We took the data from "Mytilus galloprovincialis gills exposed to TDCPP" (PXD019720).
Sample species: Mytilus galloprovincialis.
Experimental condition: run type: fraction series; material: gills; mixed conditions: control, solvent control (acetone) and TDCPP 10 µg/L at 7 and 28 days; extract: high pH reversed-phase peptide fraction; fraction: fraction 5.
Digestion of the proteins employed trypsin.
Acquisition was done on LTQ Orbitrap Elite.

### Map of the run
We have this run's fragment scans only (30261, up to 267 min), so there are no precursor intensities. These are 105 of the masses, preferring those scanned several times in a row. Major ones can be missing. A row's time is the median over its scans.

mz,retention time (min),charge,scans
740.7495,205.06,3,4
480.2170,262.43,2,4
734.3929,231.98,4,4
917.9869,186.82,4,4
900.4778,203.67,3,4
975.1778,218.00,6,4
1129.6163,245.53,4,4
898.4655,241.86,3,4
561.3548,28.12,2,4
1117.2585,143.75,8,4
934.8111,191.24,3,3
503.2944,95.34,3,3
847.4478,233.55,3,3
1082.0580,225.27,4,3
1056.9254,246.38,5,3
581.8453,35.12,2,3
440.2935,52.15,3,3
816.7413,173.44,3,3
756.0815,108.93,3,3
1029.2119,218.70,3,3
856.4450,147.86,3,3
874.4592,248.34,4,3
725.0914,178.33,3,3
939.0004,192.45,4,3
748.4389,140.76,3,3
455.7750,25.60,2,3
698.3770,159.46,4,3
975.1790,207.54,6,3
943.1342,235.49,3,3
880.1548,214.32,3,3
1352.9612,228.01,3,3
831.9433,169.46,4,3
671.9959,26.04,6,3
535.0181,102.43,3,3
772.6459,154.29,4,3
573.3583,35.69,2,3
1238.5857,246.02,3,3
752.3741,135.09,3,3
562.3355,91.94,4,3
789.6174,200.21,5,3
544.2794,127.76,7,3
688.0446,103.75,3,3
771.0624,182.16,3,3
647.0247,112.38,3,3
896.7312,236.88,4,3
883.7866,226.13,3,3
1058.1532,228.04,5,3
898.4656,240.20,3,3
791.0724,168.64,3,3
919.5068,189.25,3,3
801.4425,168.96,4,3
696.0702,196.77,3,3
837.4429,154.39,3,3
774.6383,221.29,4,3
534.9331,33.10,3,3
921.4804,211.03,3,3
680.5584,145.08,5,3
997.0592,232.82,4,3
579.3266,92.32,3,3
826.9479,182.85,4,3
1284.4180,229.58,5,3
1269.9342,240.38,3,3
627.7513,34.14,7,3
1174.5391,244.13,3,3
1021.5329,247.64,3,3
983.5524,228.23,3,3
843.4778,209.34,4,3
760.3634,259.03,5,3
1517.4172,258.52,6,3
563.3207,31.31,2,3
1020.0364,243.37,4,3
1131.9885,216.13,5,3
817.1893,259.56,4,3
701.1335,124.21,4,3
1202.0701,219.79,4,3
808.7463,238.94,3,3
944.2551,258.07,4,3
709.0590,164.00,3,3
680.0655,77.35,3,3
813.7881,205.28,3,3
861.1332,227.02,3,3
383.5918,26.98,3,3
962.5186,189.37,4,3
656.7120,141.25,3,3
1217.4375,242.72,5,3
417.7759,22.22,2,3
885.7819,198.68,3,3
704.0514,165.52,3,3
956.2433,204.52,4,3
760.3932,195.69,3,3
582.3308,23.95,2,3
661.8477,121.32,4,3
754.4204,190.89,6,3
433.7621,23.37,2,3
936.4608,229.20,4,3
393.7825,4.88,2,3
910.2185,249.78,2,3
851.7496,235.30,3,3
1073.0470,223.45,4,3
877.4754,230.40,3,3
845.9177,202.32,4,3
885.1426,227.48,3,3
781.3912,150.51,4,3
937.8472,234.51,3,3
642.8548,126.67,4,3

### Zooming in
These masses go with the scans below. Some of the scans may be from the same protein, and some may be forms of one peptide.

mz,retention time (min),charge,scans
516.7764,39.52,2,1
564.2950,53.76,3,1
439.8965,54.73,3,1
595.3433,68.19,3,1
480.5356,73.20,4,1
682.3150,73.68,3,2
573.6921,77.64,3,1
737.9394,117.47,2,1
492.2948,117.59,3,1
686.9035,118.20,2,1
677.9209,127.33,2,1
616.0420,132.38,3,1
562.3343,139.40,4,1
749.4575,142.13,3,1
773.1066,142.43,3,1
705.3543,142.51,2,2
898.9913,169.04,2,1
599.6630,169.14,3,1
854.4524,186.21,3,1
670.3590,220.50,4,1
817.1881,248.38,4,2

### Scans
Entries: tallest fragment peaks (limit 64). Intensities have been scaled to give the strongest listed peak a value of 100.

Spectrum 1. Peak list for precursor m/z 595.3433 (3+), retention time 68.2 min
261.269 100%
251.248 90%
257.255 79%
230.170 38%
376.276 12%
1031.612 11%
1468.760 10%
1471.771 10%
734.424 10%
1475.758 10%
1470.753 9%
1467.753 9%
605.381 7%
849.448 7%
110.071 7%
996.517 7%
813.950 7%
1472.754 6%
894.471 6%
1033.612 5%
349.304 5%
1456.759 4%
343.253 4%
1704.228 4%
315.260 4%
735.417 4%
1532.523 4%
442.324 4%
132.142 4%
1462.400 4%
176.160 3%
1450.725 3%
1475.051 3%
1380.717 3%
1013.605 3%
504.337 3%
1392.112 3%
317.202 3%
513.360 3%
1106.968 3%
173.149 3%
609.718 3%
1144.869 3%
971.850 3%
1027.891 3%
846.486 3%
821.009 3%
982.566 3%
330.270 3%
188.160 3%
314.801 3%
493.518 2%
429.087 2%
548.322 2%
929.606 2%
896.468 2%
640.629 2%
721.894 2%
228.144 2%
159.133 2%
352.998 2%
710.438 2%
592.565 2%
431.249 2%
Peaks accounted for: 376.276 [y1 +K[TMT6plex]], 504.337 [y2 +Q], 605.381 [y3 +T], 734.424 [y4 +E], 849.448 [y5 +D], 996.517 [y6 +F], 317.202 [b1 +[TMT6plex]-S], 431.249 [b2 +N], 230.170 [tag ion]
Rank 1: [TMT6plex]-SNK[TMT6plex]FDETQK[TMT6plex]
Reliability: high, 90%

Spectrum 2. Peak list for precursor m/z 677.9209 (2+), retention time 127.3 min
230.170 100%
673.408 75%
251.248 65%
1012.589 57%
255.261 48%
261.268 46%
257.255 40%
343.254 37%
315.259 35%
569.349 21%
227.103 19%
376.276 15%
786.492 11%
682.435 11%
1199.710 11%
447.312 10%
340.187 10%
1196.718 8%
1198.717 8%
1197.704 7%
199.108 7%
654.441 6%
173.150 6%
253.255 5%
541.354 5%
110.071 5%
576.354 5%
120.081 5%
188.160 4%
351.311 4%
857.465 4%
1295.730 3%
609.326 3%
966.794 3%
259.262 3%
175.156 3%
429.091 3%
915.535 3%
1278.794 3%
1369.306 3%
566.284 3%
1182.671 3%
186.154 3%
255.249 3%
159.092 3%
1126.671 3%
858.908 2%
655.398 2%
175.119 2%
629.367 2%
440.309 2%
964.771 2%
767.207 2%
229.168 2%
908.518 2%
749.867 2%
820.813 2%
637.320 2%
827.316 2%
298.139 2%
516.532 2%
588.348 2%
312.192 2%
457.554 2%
Peaks accounted for: 376.276 [y1 +K[TMT6plex]], 447.312 [y2 +A], 576.354 [y3 +E], 673.408 [y4 +P], 786.492 [y5 +L], 915.535 [y6 +E], 1012.589 [y7 +P], 343.254 [b1 +[TMT6plex]-L], 440.309 [b2 +P], 569.349 [b3 +E], 682.435 [b4 +L], 655.398 [y4-H2O], 315.259 [a1], 541.354 [a3], 654.441 [a4], 298.139 [int PEA], 340.187 [int PEL], 566.284 [int PELPE], 637.320 [int PELPEA], 230.170 [tag ion]
Rank 1: [TMT6plex]-LPELPEAK[TMT6plex]
Reliability: very high, 99%

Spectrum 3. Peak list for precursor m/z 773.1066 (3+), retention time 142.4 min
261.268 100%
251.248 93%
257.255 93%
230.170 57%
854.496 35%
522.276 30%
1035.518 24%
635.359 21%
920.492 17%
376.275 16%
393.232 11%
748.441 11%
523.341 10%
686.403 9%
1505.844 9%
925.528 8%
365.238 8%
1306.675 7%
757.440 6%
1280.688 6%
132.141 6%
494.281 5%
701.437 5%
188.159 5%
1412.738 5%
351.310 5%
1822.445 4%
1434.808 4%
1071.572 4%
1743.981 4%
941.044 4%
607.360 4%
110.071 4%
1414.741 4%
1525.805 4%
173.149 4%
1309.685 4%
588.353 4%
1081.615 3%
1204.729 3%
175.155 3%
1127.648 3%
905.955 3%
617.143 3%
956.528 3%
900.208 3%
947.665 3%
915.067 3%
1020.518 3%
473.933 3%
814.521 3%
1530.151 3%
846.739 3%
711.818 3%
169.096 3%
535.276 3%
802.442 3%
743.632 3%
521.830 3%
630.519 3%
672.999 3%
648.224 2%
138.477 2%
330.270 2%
Peaks accounted for: 376.275 [y1 +K[TMT6plex]], 523.341 [y2 +F], 686.403 [y3 +Y], 757.440 [y4 +A], 854.496 [y5 +P], 925.528 [y6 +A], 393.232 [b1 +[TMT6plex]-Y], 522.276 [b2 +E], 635.359 [b3 +I], 748.441 [b4 +I], 920.492 [b6 +GD], 1035.518 [b7 +D], 365.238 [a1], 494.281 [a2], 607.360 [a3], 230.170 [tag ion]
Rank 1: [TMT6plex]-YEIIGDDK[TMT6plex]APAYFK[TMT6plex]
Reliability: very high, 99%

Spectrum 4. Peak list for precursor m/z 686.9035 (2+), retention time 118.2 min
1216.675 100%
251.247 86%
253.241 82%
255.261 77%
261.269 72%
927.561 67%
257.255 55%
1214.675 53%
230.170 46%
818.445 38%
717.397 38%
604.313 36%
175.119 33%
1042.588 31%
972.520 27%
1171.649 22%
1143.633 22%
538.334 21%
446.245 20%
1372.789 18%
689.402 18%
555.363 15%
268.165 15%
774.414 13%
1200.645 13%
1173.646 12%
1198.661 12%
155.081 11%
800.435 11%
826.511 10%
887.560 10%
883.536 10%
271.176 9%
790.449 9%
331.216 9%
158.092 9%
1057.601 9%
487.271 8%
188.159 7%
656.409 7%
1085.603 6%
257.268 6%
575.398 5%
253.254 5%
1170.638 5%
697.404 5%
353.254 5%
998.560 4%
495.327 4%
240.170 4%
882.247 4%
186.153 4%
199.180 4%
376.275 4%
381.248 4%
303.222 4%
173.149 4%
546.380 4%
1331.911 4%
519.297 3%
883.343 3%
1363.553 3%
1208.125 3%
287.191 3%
Peaks accounted for: 175.119 [y1 +R], 555.363 [y5], 656.409 [y6 +T], 826.511 [y8 +GL], 927.561 [y9 +T], 1042.588 [y10 +D], 331.216 [b1 +[TMT6plex]-T], 446.245 [b2 +D], 604.313 [b4 +TG], 717.397 [b5 +L], 818.445 [b6 +T], 972.520 [b8 +PG], 1085.603 [b9 +L], 158.092 [y1-NH3], 271.176 [y2-NH3], 538.334 [y5-NH3], 800.435 [b6-H2O], 303.222 [a1], 519.297 [a3], 689.402 [a5], 790.449 [a6], 1057.601 [a9], 1372.789 [prec], 268.165 [int PGL], 381.248 [int PGLL], 230.170 [tag ion]
Rank 1: [TMT6plex]-TDTGLTPGLLR
Reliability: very high, 99%
Likely also present: [TMT6plex]-EQPLMGLK[TMT6plex] (2+), giving 376.275 [y1], 487.271 [b2], 546.380 [y3], 697.404 [b4], 887.560 [y6], 998.560 [b7]

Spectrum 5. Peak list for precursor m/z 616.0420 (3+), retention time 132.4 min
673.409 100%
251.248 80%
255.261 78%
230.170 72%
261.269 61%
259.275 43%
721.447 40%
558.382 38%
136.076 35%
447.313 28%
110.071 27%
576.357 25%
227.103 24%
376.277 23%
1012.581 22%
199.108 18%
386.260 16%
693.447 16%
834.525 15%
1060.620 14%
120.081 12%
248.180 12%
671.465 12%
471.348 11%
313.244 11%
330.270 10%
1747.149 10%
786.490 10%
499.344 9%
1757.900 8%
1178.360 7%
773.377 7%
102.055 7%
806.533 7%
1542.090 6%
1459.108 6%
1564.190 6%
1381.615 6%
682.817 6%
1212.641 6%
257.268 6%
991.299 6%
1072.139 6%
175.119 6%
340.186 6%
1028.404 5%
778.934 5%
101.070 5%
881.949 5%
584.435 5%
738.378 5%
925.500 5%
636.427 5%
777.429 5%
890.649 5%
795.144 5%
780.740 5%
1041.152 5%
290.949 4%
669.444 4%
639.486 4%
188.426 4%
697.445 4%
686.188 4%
Relative to scan 2, this peptide measures about 491.28 Da heavier. Recurring here: that scan's y1, y2, y3, y4, y5 and y7. Moved by the same mass: that scan's b1 to 834.525 (b5 here), b3 to 1060.620 (b7 here).
Peaks accounted for: 376.277 [y1 +K[TMT6plex]], 447.313 [y2 +A], 576.357 [y3 +E], 673.409 [y4 +P], 786.490 [y5 +L], 1012.581 [y7 +PE], 721.447 [b4], 834.525 [b5 +L], 1060.620 [b7 +PE], 693.447 [a4], 806.533 [a5], 340.186 [int LPE], 558.382 [int SIK[TMT6plex]], 584.435 [int IK[TMT6plex]L], 671.465 [int SIK[TMT6plex]L], 697.445 [int K[TMT6plex]LPE], 102.055 [imm E], 136.076 [imm Y], 230.170 [tag ion]
Rank 1: YSIK[TMT6plex]LPELPEAK[TMT6plex]
Reliability: very high, 99%

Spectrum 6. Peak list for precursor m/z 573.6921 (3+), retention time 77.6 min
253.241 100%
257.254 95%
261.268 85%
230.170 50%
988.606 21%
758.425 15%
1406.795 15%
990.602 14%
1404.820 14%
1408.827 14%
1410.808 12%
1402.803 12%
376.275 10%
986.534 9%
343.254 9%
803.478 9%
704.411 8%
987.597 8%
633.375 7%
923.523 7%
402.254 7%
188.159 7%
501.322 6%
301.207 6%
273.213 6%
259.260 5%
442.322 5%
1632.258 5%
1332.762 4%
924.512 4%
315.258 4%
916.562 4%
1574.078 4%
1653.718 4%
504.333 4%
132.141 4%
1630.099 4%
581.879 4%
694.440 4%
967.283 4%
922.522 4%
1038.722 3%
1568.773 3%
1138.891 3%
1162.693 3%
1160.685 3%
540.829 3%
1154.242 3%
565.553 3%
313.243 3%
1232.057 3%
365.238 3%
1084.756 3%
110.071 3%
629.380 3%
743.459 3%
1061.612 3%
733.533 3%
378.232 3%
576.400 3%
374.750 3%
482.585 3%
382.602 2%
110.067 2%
Peaks accounted for: 376.275 [y1 +K[TMT6plex]], 733.533 [y2 +K[TMT6plex]], 301.207 [b1 +[TMT6plex]-A], 402.254 [b2 +T], 501.322 [b3 +V], 629.380 [b4 +Q], 758.425 [b5 +E], 986.534 [b7 +ID], 273.213 [a1], 230.170 [tag ion]
Rank 1: [TMT6plex]-ATVQEIDK[TMT6plex]K[TMT6plex]
Reliability: high, 90%

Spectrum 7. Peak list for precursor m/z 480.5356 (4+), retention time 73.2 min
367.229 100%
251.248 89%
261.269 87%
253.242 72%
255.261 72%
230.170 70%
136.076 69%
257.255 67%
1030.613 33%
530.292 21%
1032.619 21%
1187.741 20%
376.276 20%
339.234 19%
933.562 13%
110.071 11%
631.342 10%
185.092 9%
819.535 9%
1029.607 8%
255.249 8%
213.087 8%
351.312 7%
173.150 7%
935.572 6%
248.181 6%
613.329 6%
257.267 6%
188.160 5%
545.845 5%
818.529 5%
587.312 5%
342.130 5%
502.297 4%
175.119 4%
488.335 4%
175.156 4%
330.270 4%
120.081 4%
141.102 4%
Peaks accounted for: 376.276 [y1 +K[TMT6plex]], 488.335 [y4++ +ELK[TMT6plex]], 545.845 [y5++ +D], 1187.741 [y6 +P], 367.229 [b1 +[TMT6plex]-H], 530.292 [b2 +Y], 631.342 [b3 +T], 613.329 [b3-H2O], 339.234 [a1], 502.297 [a2], 342.130 [int PDE], 110.071 [imm H], 136.076 [imm Y], 230.170 [tag ion]
Rank 1: [TMT6plex]-HYTTPDELK[TMT6plex]K[TMT6plex]
Reliability: very high, 99%

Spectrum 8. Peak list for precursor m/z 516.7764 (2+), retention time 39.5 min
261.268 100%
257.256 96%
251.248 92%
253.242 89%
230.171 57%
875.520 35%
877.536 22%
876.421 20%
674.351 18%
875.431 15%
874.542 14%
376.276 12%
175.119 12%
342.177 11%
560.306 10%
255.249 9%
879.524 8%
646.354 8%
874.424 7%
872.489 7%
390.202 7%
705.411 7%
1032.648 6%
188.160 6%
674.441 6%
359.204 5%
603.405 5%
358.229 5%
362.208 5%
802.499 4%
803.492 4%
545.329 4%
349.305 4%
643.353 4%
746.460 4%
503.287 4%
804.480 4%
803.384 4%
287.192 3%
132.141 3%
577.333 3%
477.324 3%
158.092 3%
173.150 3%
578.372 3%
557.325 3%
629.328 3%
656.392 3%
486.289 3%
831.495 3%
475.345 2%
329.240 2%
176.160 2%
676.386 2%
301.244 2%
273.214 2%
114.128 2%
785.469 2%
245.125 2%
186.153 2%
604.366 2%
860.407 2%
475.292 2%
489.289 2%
Peaks accounted for: 175.119 [y1 +R], 359.204 [y3 +PS], 643.353 [y6 +LGN], 390.202 [b1 +[TMT6plex]-C[Carbamidomethyl]], 503.287 [b2 +L], 560.306 [b3 +G], 674.351 [b4 +N], 158.092 [y1-NH3], 245.125 [y2-NH3], 342.177 [y3-NH3], 362.208 [a1], 475.292 [a2], 646.354 [a4], 230.171 [tag ion]
Rank 1: [TMT6plex]-C[Carbamidomethyl]LGNPSR
Reliability: high, 90%

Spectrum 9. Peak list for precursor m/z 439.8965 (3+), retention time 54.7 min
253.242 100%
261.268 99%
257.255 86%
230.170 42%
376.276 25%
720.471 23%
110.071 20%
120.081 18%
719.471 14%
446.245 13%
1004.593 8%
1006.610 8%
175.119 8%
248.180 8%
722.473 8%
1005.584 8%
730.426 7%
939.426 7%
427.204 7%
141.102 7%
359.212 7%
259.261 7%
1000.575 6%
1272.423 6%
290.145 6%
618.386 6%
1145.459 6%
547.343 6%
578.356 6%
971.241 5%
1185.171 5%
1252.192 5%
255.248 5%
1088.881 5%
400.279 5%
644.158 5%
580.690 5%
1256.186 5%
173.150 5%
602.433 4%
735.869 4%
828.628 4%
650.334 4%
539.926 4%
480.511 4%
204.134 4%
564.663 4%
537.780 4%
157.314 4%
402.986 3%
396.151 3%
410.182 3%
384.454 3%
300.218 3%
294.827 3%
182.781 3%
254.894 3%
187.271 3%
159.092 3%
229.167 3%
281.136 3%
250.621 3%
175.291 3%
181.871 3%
Peaks accounted for: 175.119 [y1 +R], 290.145 [y2 +D], 427.204 [y3 +H], 359.212 [b1 +[TMT6plex]-E], 446.245 [b2 +S], 650.334 [b4 +FG], 410.182 [y3-NH3], 110.071 [imm H], 120.081 [imm F], 230.170 [tag ion]
Rank 1: [TMT6plex]-ESFGQLHDR
Reliability: high, 90%

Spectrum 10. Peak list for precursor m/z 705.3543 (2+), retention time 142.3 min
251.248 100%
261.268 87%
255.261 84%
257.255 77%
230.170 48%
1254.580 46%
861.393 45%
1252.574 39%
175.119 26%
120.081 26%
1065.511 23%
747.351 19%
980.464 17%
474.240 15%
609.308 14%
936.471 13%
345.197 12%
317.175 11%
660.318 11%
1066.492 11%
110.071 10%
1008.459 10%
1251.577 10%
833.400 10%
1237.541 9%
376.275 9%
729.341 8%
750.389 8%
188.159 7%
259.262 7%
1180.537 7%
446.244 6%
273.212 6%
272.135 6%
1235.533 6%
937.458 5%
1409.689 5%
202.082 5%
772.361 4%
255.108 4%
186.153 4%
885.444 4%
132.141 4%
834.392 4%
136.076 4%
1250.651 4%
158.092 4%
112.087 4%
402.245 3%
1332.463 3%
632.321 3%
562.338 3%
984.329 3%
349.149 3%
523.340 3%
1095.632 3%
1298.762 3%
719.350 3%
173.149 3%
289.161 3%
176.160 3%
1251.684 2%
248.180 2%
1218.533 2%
Peaks accounted for: 175.119 [y1 +R], 289.161 [y2 +N], 402.245 [y3 +L], 750.389 [y6 +SNF], 936.471 [y7 +W], 1065.511 [y8 +E], 345.197 [b1 +[TMT6plex]-D], 474.240 [b2 +E], 660.318 [b3 +W], 747.351 [b4 +S], 861.393 [b5 +N], 1008.459 [b6 +F], 158.092 [y1-NH3], 272.135 [y2-NH3], 729.341 [b4-H2O], 446.244 [a2], 632.321 [a3], 833.400 [a5], 980.464 [a6], 349.149 [int SNF], 112.087 [imm R-NH3], 120.081 [imm F], 230.170 [tag ion]
Rank 1: [TMT6plex]-DEWSNFLNR
Reliability: very high, 99%

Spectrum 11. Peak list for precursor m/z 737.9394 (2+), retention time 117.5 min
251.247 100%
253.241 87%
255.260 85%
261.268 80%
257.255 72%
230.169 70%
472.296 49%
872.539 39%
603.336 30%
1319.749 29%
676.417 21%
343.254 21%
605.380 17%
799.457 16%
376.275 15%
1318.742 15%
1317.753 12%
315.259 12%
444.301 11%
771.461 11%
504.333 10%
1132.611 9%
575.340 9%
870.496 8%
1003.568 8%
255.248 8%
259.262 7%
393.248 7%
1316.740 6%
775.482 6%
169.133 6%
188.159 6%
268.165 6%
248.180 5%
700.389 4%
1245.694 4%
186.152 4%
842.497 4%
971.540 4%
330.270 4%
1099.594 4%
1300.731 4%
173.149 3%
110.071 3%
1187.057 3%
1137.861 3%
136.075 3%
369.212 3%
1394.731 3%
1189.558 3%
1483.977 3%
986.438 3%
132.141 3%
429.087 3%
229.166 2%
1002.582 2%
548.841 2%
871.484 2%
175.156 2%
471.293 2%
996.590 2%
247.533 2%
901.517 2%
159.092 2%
Peaks accounted for: 376.275 [y1 +K[TMT6plex]], 504.333 [y2 +Q], 605.380 [y3 +T], 676.417 [y4 +A], 775.482 [y5 +V], 872.539 [y6 +P], 1132.611 [y8 +EM], 343.254 [b1 +[TMT6plex]-L], 472.296 [b2 +E], 603.336 [b3 +M], 700.389 [b4 +P], 799.457 [b5 +V], 870.496 [b6 +A], 971.540 [b7 +T], 1099.594 [b8 +Q], 315.259 [a1], 444.301 [a2], 575.340 [a3], 771.461 [a5], 842.497 [a6], 268.165 [int PVA], 369.212 [int PVAT], 230.169 [tag ion]
Rank 1: [TMT6plex]-LEMPVATQK[TMT6plex]
Reliability: very high, 99%

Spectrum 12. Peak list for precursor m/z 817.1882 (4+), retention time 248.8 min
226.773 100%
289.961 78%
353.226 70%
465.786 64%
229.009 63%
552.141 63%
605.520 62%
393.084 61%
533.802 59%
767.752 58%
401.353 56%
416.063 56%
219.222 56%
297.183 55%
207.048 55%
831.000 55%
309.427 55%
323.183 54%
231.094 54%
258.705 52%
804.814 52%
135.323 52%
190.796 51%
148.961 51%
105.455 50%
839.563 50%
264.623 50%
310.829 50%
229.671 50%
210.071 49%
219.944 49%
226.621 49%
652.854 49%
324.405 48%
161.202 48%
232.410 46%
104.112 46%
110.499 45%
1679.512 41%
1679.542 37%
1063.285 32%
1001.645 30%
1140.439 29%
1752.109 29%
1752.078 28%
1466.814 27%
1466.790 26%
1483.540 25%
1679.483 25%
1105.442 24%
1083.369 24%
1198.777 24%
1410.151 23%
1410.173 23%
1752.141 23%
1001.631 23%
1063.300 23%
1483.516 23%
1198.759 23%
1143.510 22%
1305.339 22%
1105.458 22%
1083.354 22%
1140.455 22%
Peaks accounted for: no ion series assigned
Rank 1: unassigned

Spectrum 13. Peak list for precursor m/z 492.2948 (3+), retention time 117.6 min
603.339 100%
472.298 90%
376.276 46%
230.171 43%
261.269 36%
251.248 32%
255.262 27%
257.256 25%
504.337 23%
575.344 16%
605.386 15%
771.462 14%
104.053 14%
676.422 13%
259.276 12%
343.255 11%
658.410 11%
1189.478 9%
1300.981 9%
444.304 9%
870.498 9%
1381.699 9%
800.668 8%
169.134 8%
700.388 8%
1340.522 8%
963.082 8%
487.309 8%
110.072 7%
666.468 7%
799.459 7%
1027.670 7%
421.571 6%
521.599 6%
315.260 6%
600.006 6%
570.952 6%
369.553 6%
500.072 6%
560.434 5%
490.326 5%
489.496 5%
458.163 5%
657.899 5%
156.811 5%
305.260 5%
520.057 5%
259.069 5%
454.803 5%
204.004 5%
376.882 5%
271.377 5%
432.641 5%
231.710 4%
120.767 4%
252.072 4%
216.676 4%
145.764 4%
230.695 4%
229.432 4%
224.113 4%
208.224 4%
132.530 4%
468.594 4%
Same neutral mass as scan 11, in a different charge state and at about the same time. Recurring here: that scan's b3, b4, b5, b6, y1, y2, y3 and y4.
Peaks accounted for: 376.276 [y1 +K[TMT6plex]], 504.337 [y2 +Q], 605.386 [y3 +T], 676.422 [y4 +A], 343.255 [b1 +[TMT6plex]-L], 472.298 [b2 +E], 603.339 [b3 +M], 700.388 [b4 +P], 799.459 [b5 +V], 870.498 [b6 +A], 487.309 [y2-NH3], 658.410 [y4-H2O], 315.260 [a1], 444.304 [a2], 575.344 [a3], 771.462 [a5], 104.053 [imm M], 230.171 [tag ion]
Rank 1: [TMT6plex]-LEMPVATQK[TMT6plex]
Reliability: very high, 99%

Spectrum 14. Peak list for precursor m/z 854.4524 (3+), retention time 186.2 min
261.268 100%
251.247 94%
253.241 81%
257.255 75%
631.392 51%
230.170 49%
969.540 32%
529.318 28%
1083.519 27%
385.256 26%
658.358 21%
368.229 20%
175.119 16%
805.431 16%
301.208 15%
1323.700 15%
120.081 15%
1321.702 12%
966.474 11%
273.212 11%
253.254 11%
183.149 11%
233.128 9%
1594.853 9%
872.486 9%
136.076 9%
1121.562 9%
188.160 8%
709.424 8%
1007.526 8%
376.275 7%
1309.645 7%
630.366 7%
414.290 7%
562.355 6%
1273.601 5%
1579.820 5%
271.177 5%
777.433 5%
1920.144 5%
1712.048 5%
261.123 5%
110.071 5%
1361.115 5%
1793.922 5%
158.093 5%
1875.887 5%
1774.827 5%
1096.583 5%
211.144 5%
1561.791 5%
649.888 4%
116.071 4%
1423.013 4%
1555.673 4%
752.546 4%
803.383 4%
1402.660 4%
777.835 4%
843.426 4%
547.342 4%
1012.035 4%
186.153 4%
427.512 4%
Peaks accounted for: 175.119 [y1 +R], 385.256 [y3 +PL], 631.392 [y5 +FV], 1007.526 [y8 +FND], 1121.562 [y9 +N], 301.208 [b1 +[TMT6plex]-A], 414.290 [b2 +L], 529.318 [b3 +D], 658.358 [b4 +E], 805.431 [b5 +F], 1083.519 [b7 +YD], 158.093 [y1-NH3], 271.177 [y2-NH3], 368.229 [y3-NH3], 843.426 [y7-NH3], 273.212 [a1], 630.366 [a4], 777.433 [a5], 120.081 [imm F], 136.076 [imm Y], 230.170 [tag ion]
Rank 1: [TMT6plex]-ALDEFYDK[TMT6plex]NFNDFVPLR
Reliability: very high, 99%

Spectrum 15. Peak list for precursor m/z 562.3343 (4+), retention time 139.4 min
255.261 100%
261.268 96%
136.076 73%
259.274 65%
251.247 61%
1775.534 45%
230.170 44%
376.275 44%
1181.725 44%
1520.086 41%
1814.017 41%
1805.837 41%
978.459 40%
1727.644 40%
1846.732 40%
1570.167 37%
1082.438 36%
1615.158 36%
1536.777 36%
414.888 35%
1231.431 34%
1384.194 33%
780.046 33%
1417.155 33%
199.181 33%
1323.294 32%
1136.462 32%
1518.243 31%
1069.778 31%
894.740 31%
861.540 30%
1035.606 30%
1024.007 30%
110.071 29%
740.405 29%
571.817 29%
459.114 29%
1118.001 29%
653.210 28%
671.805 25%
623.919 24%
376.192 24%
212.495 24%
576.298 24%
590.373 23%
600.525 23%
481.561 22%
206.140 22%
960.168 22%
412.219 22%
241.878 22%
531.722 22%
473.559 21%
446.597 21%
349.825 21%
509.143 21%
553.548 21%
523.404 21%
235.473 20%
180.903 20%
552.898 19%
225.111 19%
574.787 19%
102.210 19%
Peaks accounted for: no ion series assigned
Rank 1: unknown

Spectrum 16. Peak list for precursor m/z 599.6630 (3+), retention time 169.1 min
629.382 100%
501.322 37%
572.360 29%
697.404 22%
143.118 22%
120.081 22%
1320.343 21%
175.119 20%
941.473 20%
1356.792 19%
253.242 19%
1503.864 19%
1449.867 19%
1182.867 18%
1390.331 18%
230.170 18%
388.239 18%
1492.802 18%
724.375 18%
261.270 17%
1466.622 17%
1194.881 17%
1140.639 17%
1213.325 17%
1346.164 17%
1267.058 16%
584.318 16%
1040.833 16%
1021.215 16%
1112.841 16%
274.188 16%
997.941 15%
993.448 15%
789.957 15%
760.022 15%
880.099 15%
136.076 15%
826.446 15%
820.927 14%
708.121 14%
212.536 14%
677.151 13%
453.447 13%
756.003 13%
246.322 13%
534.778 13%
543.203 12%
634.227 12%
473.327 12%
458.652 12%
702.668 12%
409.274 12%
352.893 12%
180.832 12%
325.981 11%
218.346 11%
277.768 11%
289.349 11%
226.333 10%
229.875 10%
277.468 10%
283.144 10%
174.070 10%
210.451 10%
Peaks accounted for: 175.119 [y1 +R], 274.188 [y2 +V], 584.318 [y4 +FY], 697.404 [y5 +I], 826.446 [y6 +E], 941.473 [y7 +D], 388.239 [b2 +[TMT6plex]-AS], 501.322 [b3 +L], 572.360 [b4 +A], 629.382 [b5 +G], 473.327 [a3], 120.081 [imm F], 136.076 [imm Y], 230.170 [tag ion]
Rank 1: [TMT6plex]-ASLAGINDEIFYVR
Reliability: very high, 99%

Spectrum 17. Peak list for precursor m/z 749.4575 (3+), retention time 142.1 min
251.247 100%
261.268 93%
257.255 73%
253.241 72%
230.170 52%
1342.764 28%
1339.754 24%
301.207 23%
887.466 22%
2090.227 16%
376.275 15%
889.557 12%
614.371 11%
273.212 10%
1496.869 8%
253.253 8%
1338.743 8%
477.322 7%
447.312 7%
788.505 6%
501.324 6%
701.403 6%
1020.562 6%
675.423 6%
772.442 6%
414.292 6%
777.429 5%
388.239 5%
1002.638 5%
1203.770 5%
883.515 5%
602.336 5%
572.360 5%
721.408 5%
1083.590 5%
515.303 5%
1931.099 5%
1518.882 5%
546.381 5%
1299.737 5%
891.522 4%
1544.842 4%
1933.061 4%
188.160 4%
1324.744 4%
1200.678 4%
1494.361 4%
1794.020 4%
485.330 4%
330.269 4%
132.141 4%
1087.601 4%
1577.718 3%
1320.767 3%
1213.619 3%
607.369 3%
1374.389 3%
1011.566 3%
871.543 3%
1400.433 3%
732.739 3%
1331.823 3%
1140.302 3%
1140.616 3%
Peaks accounted for: 376.275 [y1 +K[TMT6plex]], 447.312 [y2 +A], 546.381 [y3 +V], 675.423 [y4 +E], 788.505 [y5 +L], 889.557 [y6 +T], 1002.638 [y7 +I], 301.207 [b1 +[TMT6plex]-A], 388.239 [b2 +S], 501.324 [b3 +L], 572.360 [b4 +A], 701.403 [b5 +E], 772.442 [b6 +A], 887.466 [b7 +D], 871.543 [y6-H2O], 891.522 [b13-H2O++], 273.212 [a1], 230.170 [tag ion]
Rank 1: [TMT6plex]-ASLAEADK[TMT6plex]ITLEVAK[TMT6plex]
Reliability: very high, 99%

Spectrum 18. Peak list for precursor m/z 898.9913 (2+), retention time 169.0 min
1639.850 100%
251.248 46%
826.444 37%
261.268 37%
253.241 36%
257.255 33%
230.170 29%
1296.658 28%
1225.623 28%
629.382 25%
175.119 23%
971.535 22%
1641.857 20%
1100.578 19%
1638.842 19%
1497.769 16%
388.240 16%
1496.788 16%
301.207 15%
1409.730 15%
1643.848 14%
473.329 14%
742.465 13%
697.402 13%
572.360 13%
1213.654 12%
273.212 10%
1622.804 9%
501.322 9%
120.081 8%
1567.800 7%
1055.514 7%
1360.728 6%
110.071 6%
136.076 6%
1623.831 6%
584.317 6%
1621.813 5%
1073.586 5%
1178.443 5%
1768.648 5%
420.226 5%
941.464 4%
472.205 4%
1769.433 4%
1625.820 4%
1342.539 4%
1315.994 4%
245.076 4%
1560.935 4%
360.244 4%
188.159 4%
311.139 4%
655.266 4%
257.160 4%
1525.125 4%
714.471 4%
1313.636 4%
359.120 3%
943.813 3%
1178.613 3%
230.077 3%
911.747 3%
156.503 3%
The same neutral mass as scan 16, at another charge and at about the same time. Recurring here: that scan's b3, b4, b5, y1, y4, y5, y6 and y7.
Peaks accounted for: 175.119 [y1 +R], 584.317 [y4 +FYV], 697.402 [y5 +I], 826.444 [y6 +E], 941.464 [y7 +D], 1055.514 [y8 +N], 1225.623 [y10 +GI], 1296.658 [y11 +A], 1409.730 [y12 +L], 301.207 [b1 +[TMT6plex]-A], 388.240 [b2 +S], 501.322 [b3 +L], 572.360 [b4 +A], 629.382 [b5 +G], 742.465 [b6 +I], 971.535 [b8 +ND], 1100.578 [b9 +E], 1213.654 [b10 +I], 1360.728 [b11 +F], 257.160 [y2-NH3], 420.226 [y3-NH3], 273.212 [a1], 360.244 [a2], 473.329 [a3], 714.471 [a6], 230.077 [int ND], 245.076 [int DE], 311.139 [int FY], 359.120 [int NDE], 472.205 [int INDE], 120.081 [imm F], 136.076 [imm Y], 230.170 [tag ion]
Rank 1: [TMT6plex]-ASLAGINDEIFYVR
Reliability: very high, 99%

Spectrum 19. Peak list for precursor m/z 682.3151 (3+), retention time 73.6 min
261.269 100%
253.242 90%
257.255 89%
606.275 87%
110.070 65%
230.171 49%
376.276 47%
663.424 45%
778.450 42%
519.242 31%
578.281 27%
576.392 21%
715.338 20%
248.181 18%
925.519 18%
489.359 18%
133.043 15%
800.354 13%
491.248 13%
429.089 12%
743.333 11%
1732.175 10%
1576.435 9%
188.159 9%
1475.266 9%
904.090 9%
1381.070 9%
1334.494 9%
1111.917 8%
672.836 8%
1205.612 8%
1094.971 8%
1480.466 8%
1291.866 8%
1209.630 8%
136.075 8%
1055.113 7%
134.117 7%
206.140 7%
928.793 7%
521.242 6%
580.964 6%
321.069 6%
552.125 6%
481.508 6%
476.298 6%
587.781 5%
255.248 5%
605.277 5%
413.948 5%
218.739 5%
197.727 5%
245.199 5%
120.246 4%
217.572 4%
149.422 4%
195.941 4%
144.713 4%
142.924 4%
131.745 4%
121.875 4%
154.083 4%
Peaks accounted for: 376.276 [y1 +K[TMT6plex]], 489.359 [y2 +I], 576.392 [y3 +S], 663.424 [y4 +S], 778.450 [y5 +D], 925.519 [y6 +F], 519.242 [b2 +[TMT6plex]-C[Carbamidomethyl]E], 606.275 [b3 +S], 743.333 [b4 +H], 800.354 [b5 +G], 491.248 [a2], 578.281 [a3], 715.338 [a4], 321.069 [int C[Carbamidomethyl]C[Carbamidomethyl]], 110.070 [imm H], 133.043 [imm C(cam)], 230.171 [tag ion]
Rank 1: [TMT6plex]-C[Carbamidomethyl]ESHGC[Carbamidomethyl]C[Carbamidomethyl]FDSSIK[TMT6plex]
Reliability: very high, 99%

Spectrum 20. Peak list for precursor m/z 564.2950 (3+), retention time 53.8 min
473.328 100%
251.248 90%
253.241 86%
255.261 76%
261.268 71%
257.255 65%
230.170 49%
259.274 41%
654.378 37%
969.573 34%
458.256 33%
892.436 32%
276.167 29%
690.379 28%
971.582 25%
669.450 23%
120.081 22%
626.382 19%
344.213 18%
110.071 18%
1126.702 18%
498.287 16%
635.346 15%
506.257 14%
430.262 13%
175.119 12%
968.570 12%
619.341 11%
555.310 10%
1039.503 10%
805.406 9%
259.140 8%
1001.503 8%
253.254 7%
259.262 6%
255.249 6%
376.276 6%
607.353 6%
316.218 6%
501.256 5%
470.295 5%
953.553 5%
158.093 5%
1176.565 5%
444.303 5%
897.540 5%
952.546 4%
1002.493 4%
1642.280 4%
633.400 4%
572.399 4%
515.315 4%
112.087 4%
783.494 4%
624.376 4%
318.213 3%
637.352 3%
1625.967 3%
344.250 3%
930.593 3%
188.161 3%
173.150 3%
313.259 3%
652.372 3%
Peaks accounted for: 175.119 [y1 +R], 276.167 [y2 +T], 506.257 [y4 +TE], 619.341 [y5 +I], 690.379 [y6 +A], 805.406 [y7 +D], 892.436 [y8 +S], 1039.503 [y9 +F], 1176.565 [y10 +H], 515.315 [b2 +[TMT6plex]-RE], 652.372 [b3 +H], 1001.503 [b6 +FSD], 501.256 [b6++], 158.093 [y1-NH3], 259.140 [y2-NH3], 498.287 [b2-NH3], 635.346 [b3-NH3], 624.376 [a3], 110.071 [imm H], 112.087 [imm R-NH3], 120.081 [imm F], 230.170 [tag ion]
Rank 1: [TMT6plex]-REHFSDAITETR
Reliability: very high, 99%

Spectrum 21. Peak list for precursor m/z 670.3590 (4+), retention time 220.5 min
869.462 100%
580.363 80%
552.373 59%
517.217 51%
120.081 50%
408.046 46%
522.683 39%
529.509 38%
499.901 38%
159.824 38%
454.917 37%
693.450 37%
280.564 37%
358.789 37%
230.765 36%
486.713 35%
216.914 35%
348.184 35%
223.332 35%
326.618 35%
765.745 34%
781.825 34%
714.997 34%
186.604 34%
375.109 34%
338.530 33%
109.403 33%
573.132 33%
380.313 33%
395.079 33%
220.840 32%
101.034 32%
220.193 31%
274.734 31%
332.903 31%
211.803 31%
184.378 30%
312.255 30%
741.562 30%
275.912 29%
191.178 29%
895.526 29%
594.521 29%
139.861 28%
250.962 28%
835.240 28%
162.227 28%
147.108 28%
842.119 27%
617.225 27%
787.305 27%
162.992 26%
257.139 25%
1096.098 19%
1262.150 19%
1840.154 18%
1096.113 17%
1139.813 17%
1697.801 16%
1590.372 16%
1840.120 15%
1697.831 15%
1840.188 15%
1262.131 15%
Peaks accounted for: 869.462 [y7], 580.363 [b4], 693.450 [b5 +L], 552.373 [a4], 120.081 [imm F]
Rank 1: [TMT6plex]-GPPVLAEDFLDIQGQPINPWSR
Reliability: low, 60%

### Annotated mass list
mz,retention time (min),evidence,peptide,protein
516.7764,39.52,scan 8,[TMT6plex]-C[Carbamidomethyl]LGNPSR,H(+)-transporting two-sector ATPase (A0A8B6EUI4)
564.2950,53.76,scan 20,[TMT6plex]-REHFSDAITETR,"Coiled-coil-helix-coiled-coil-helix domain-containing protein 3, mitochondrial (A0A8B6HGJ1)"
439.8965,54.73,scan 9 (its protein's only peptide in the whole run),[TMT6plex]-ESFGQLHDR,Uncharacterized protein (A0A8B6CBP0) (rests on one peptide)
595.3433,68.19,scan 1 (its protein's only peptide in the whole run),[TMT6plex]-SNK[TMT6plex]FDETQK[TMT6plex],Uncharacterized protein (A0A8B6E769) (rests on one peptide)
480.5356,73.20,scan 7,[TMT6plex]-HYTTPDELK[TMT6plex]K[TMT6plex],TEPP protein (A0A8B6EWV8)
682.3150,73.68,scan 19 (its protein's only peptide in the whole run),[TMT6plex]-C[Carbamidomethyl]ESHGC[Carbamidomethyl]C[Carbamidomethyl]FDSSIK[TMT6plex],P-type domain-containing protein (A0A8B6FNS5) (rests on one peptide)
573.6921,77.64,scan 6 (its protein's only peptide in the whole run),[TMT6plex]-ATVQEIDK[TMT6plex]K[TMT6plex],CS domain-containing protein (A0A8B6DIV7) (rests on one peptide)
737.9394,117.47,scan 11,[TMT6plex]-LEMPVATQK[TMT6plex],Ropporin-1-like protein (A0A8B6FG53)
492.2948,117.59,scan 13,[TMT6plex]-LEMPVATQK[TMT6plex],Ropporin-1-like protein (A0A8B6FG53)
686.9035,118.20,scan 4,[TMT6plex]-TDTGLTPGLLR,Ropporin-1-like protein (A0A8B6FG53)
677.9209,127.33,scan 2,[TMT6plex]-LPELPEAK[TMT6plex],TEPP protein (A0A8B6EWV8)
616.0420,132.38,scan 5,YSIK[TMT6plex]LPELPEAK[TMT6plex],TEPP protein (A0A8B6EWV8)
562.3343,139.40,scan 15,unlabelled,-
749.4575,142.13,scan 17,[TMT6plex]-ASLAEADK[TMT6plex]ITLEVAK[TMT6plex],H(+)-transporting two-sector ATPase (A0A8B6EUI4)
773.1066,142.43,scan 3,[TMT6plex]-YEIIGDDK[TMT6plex]APAYFK[TMT6plex],Protocadherin Fat 4 (A0A8B6FW24)
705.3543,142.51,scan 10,[TMT6plex]-DEWSNFLNR,TEPP protein (A0A8B6EWV8)
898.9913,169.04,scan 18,[TMT6plex]-ASLAGINDEIFYVR,Protocadherin Fat 4 (A0A8B6FW24)
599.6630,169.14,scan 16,[TMT6plex]-ASLAGINDEIFYVR,Protocadherin Fat 4 (A0A8B6FW24)
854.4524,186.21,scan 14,[TMT6plex]-ALDEFYDK[TMT6plex]NFNDFVPLR,H(+)-transporting two-sector ATPase (A0A8B6EUI4)
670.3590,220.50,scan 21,[TMT6plex]-GPPVLAEDFLDIQGQPINPWSR (uncertain),"Vacuolar proton pump subunit B (A0A8B6E240), if the peptide is right"
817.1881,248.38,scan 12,unlabelled,-

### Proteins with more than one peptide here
- Scans 2, 5, 7 and 10: 4 peptides of TEPP protein (MGAL_10B057165, A0A8B6EWV8). These scans cover residues 107-116, 119-127 and 132-143 of its 206 residues.
- Scans 3, 16 and 18: 2 peptides of Protocadherin Fat 4 (MGAL_10B068602, A0A8B6FW24). These scans cover residues 183-196 and 208-221 of its 866 residues.
- Scans 4, 11 and 13: 2 peptides of Ropporin-1-like protein (MGAL_10B036629, A0A8B6FG53). These scans cover residues 63-82 of its 223 residues.
- Scans 8, 14 and 17: 3 peptides of H(+)-transporting two-sector ATPase (MGAL_10B024598, A0A8B6EUI4). These scans cover residues 400-406, 466-482 and 505-519 of its 623 residues.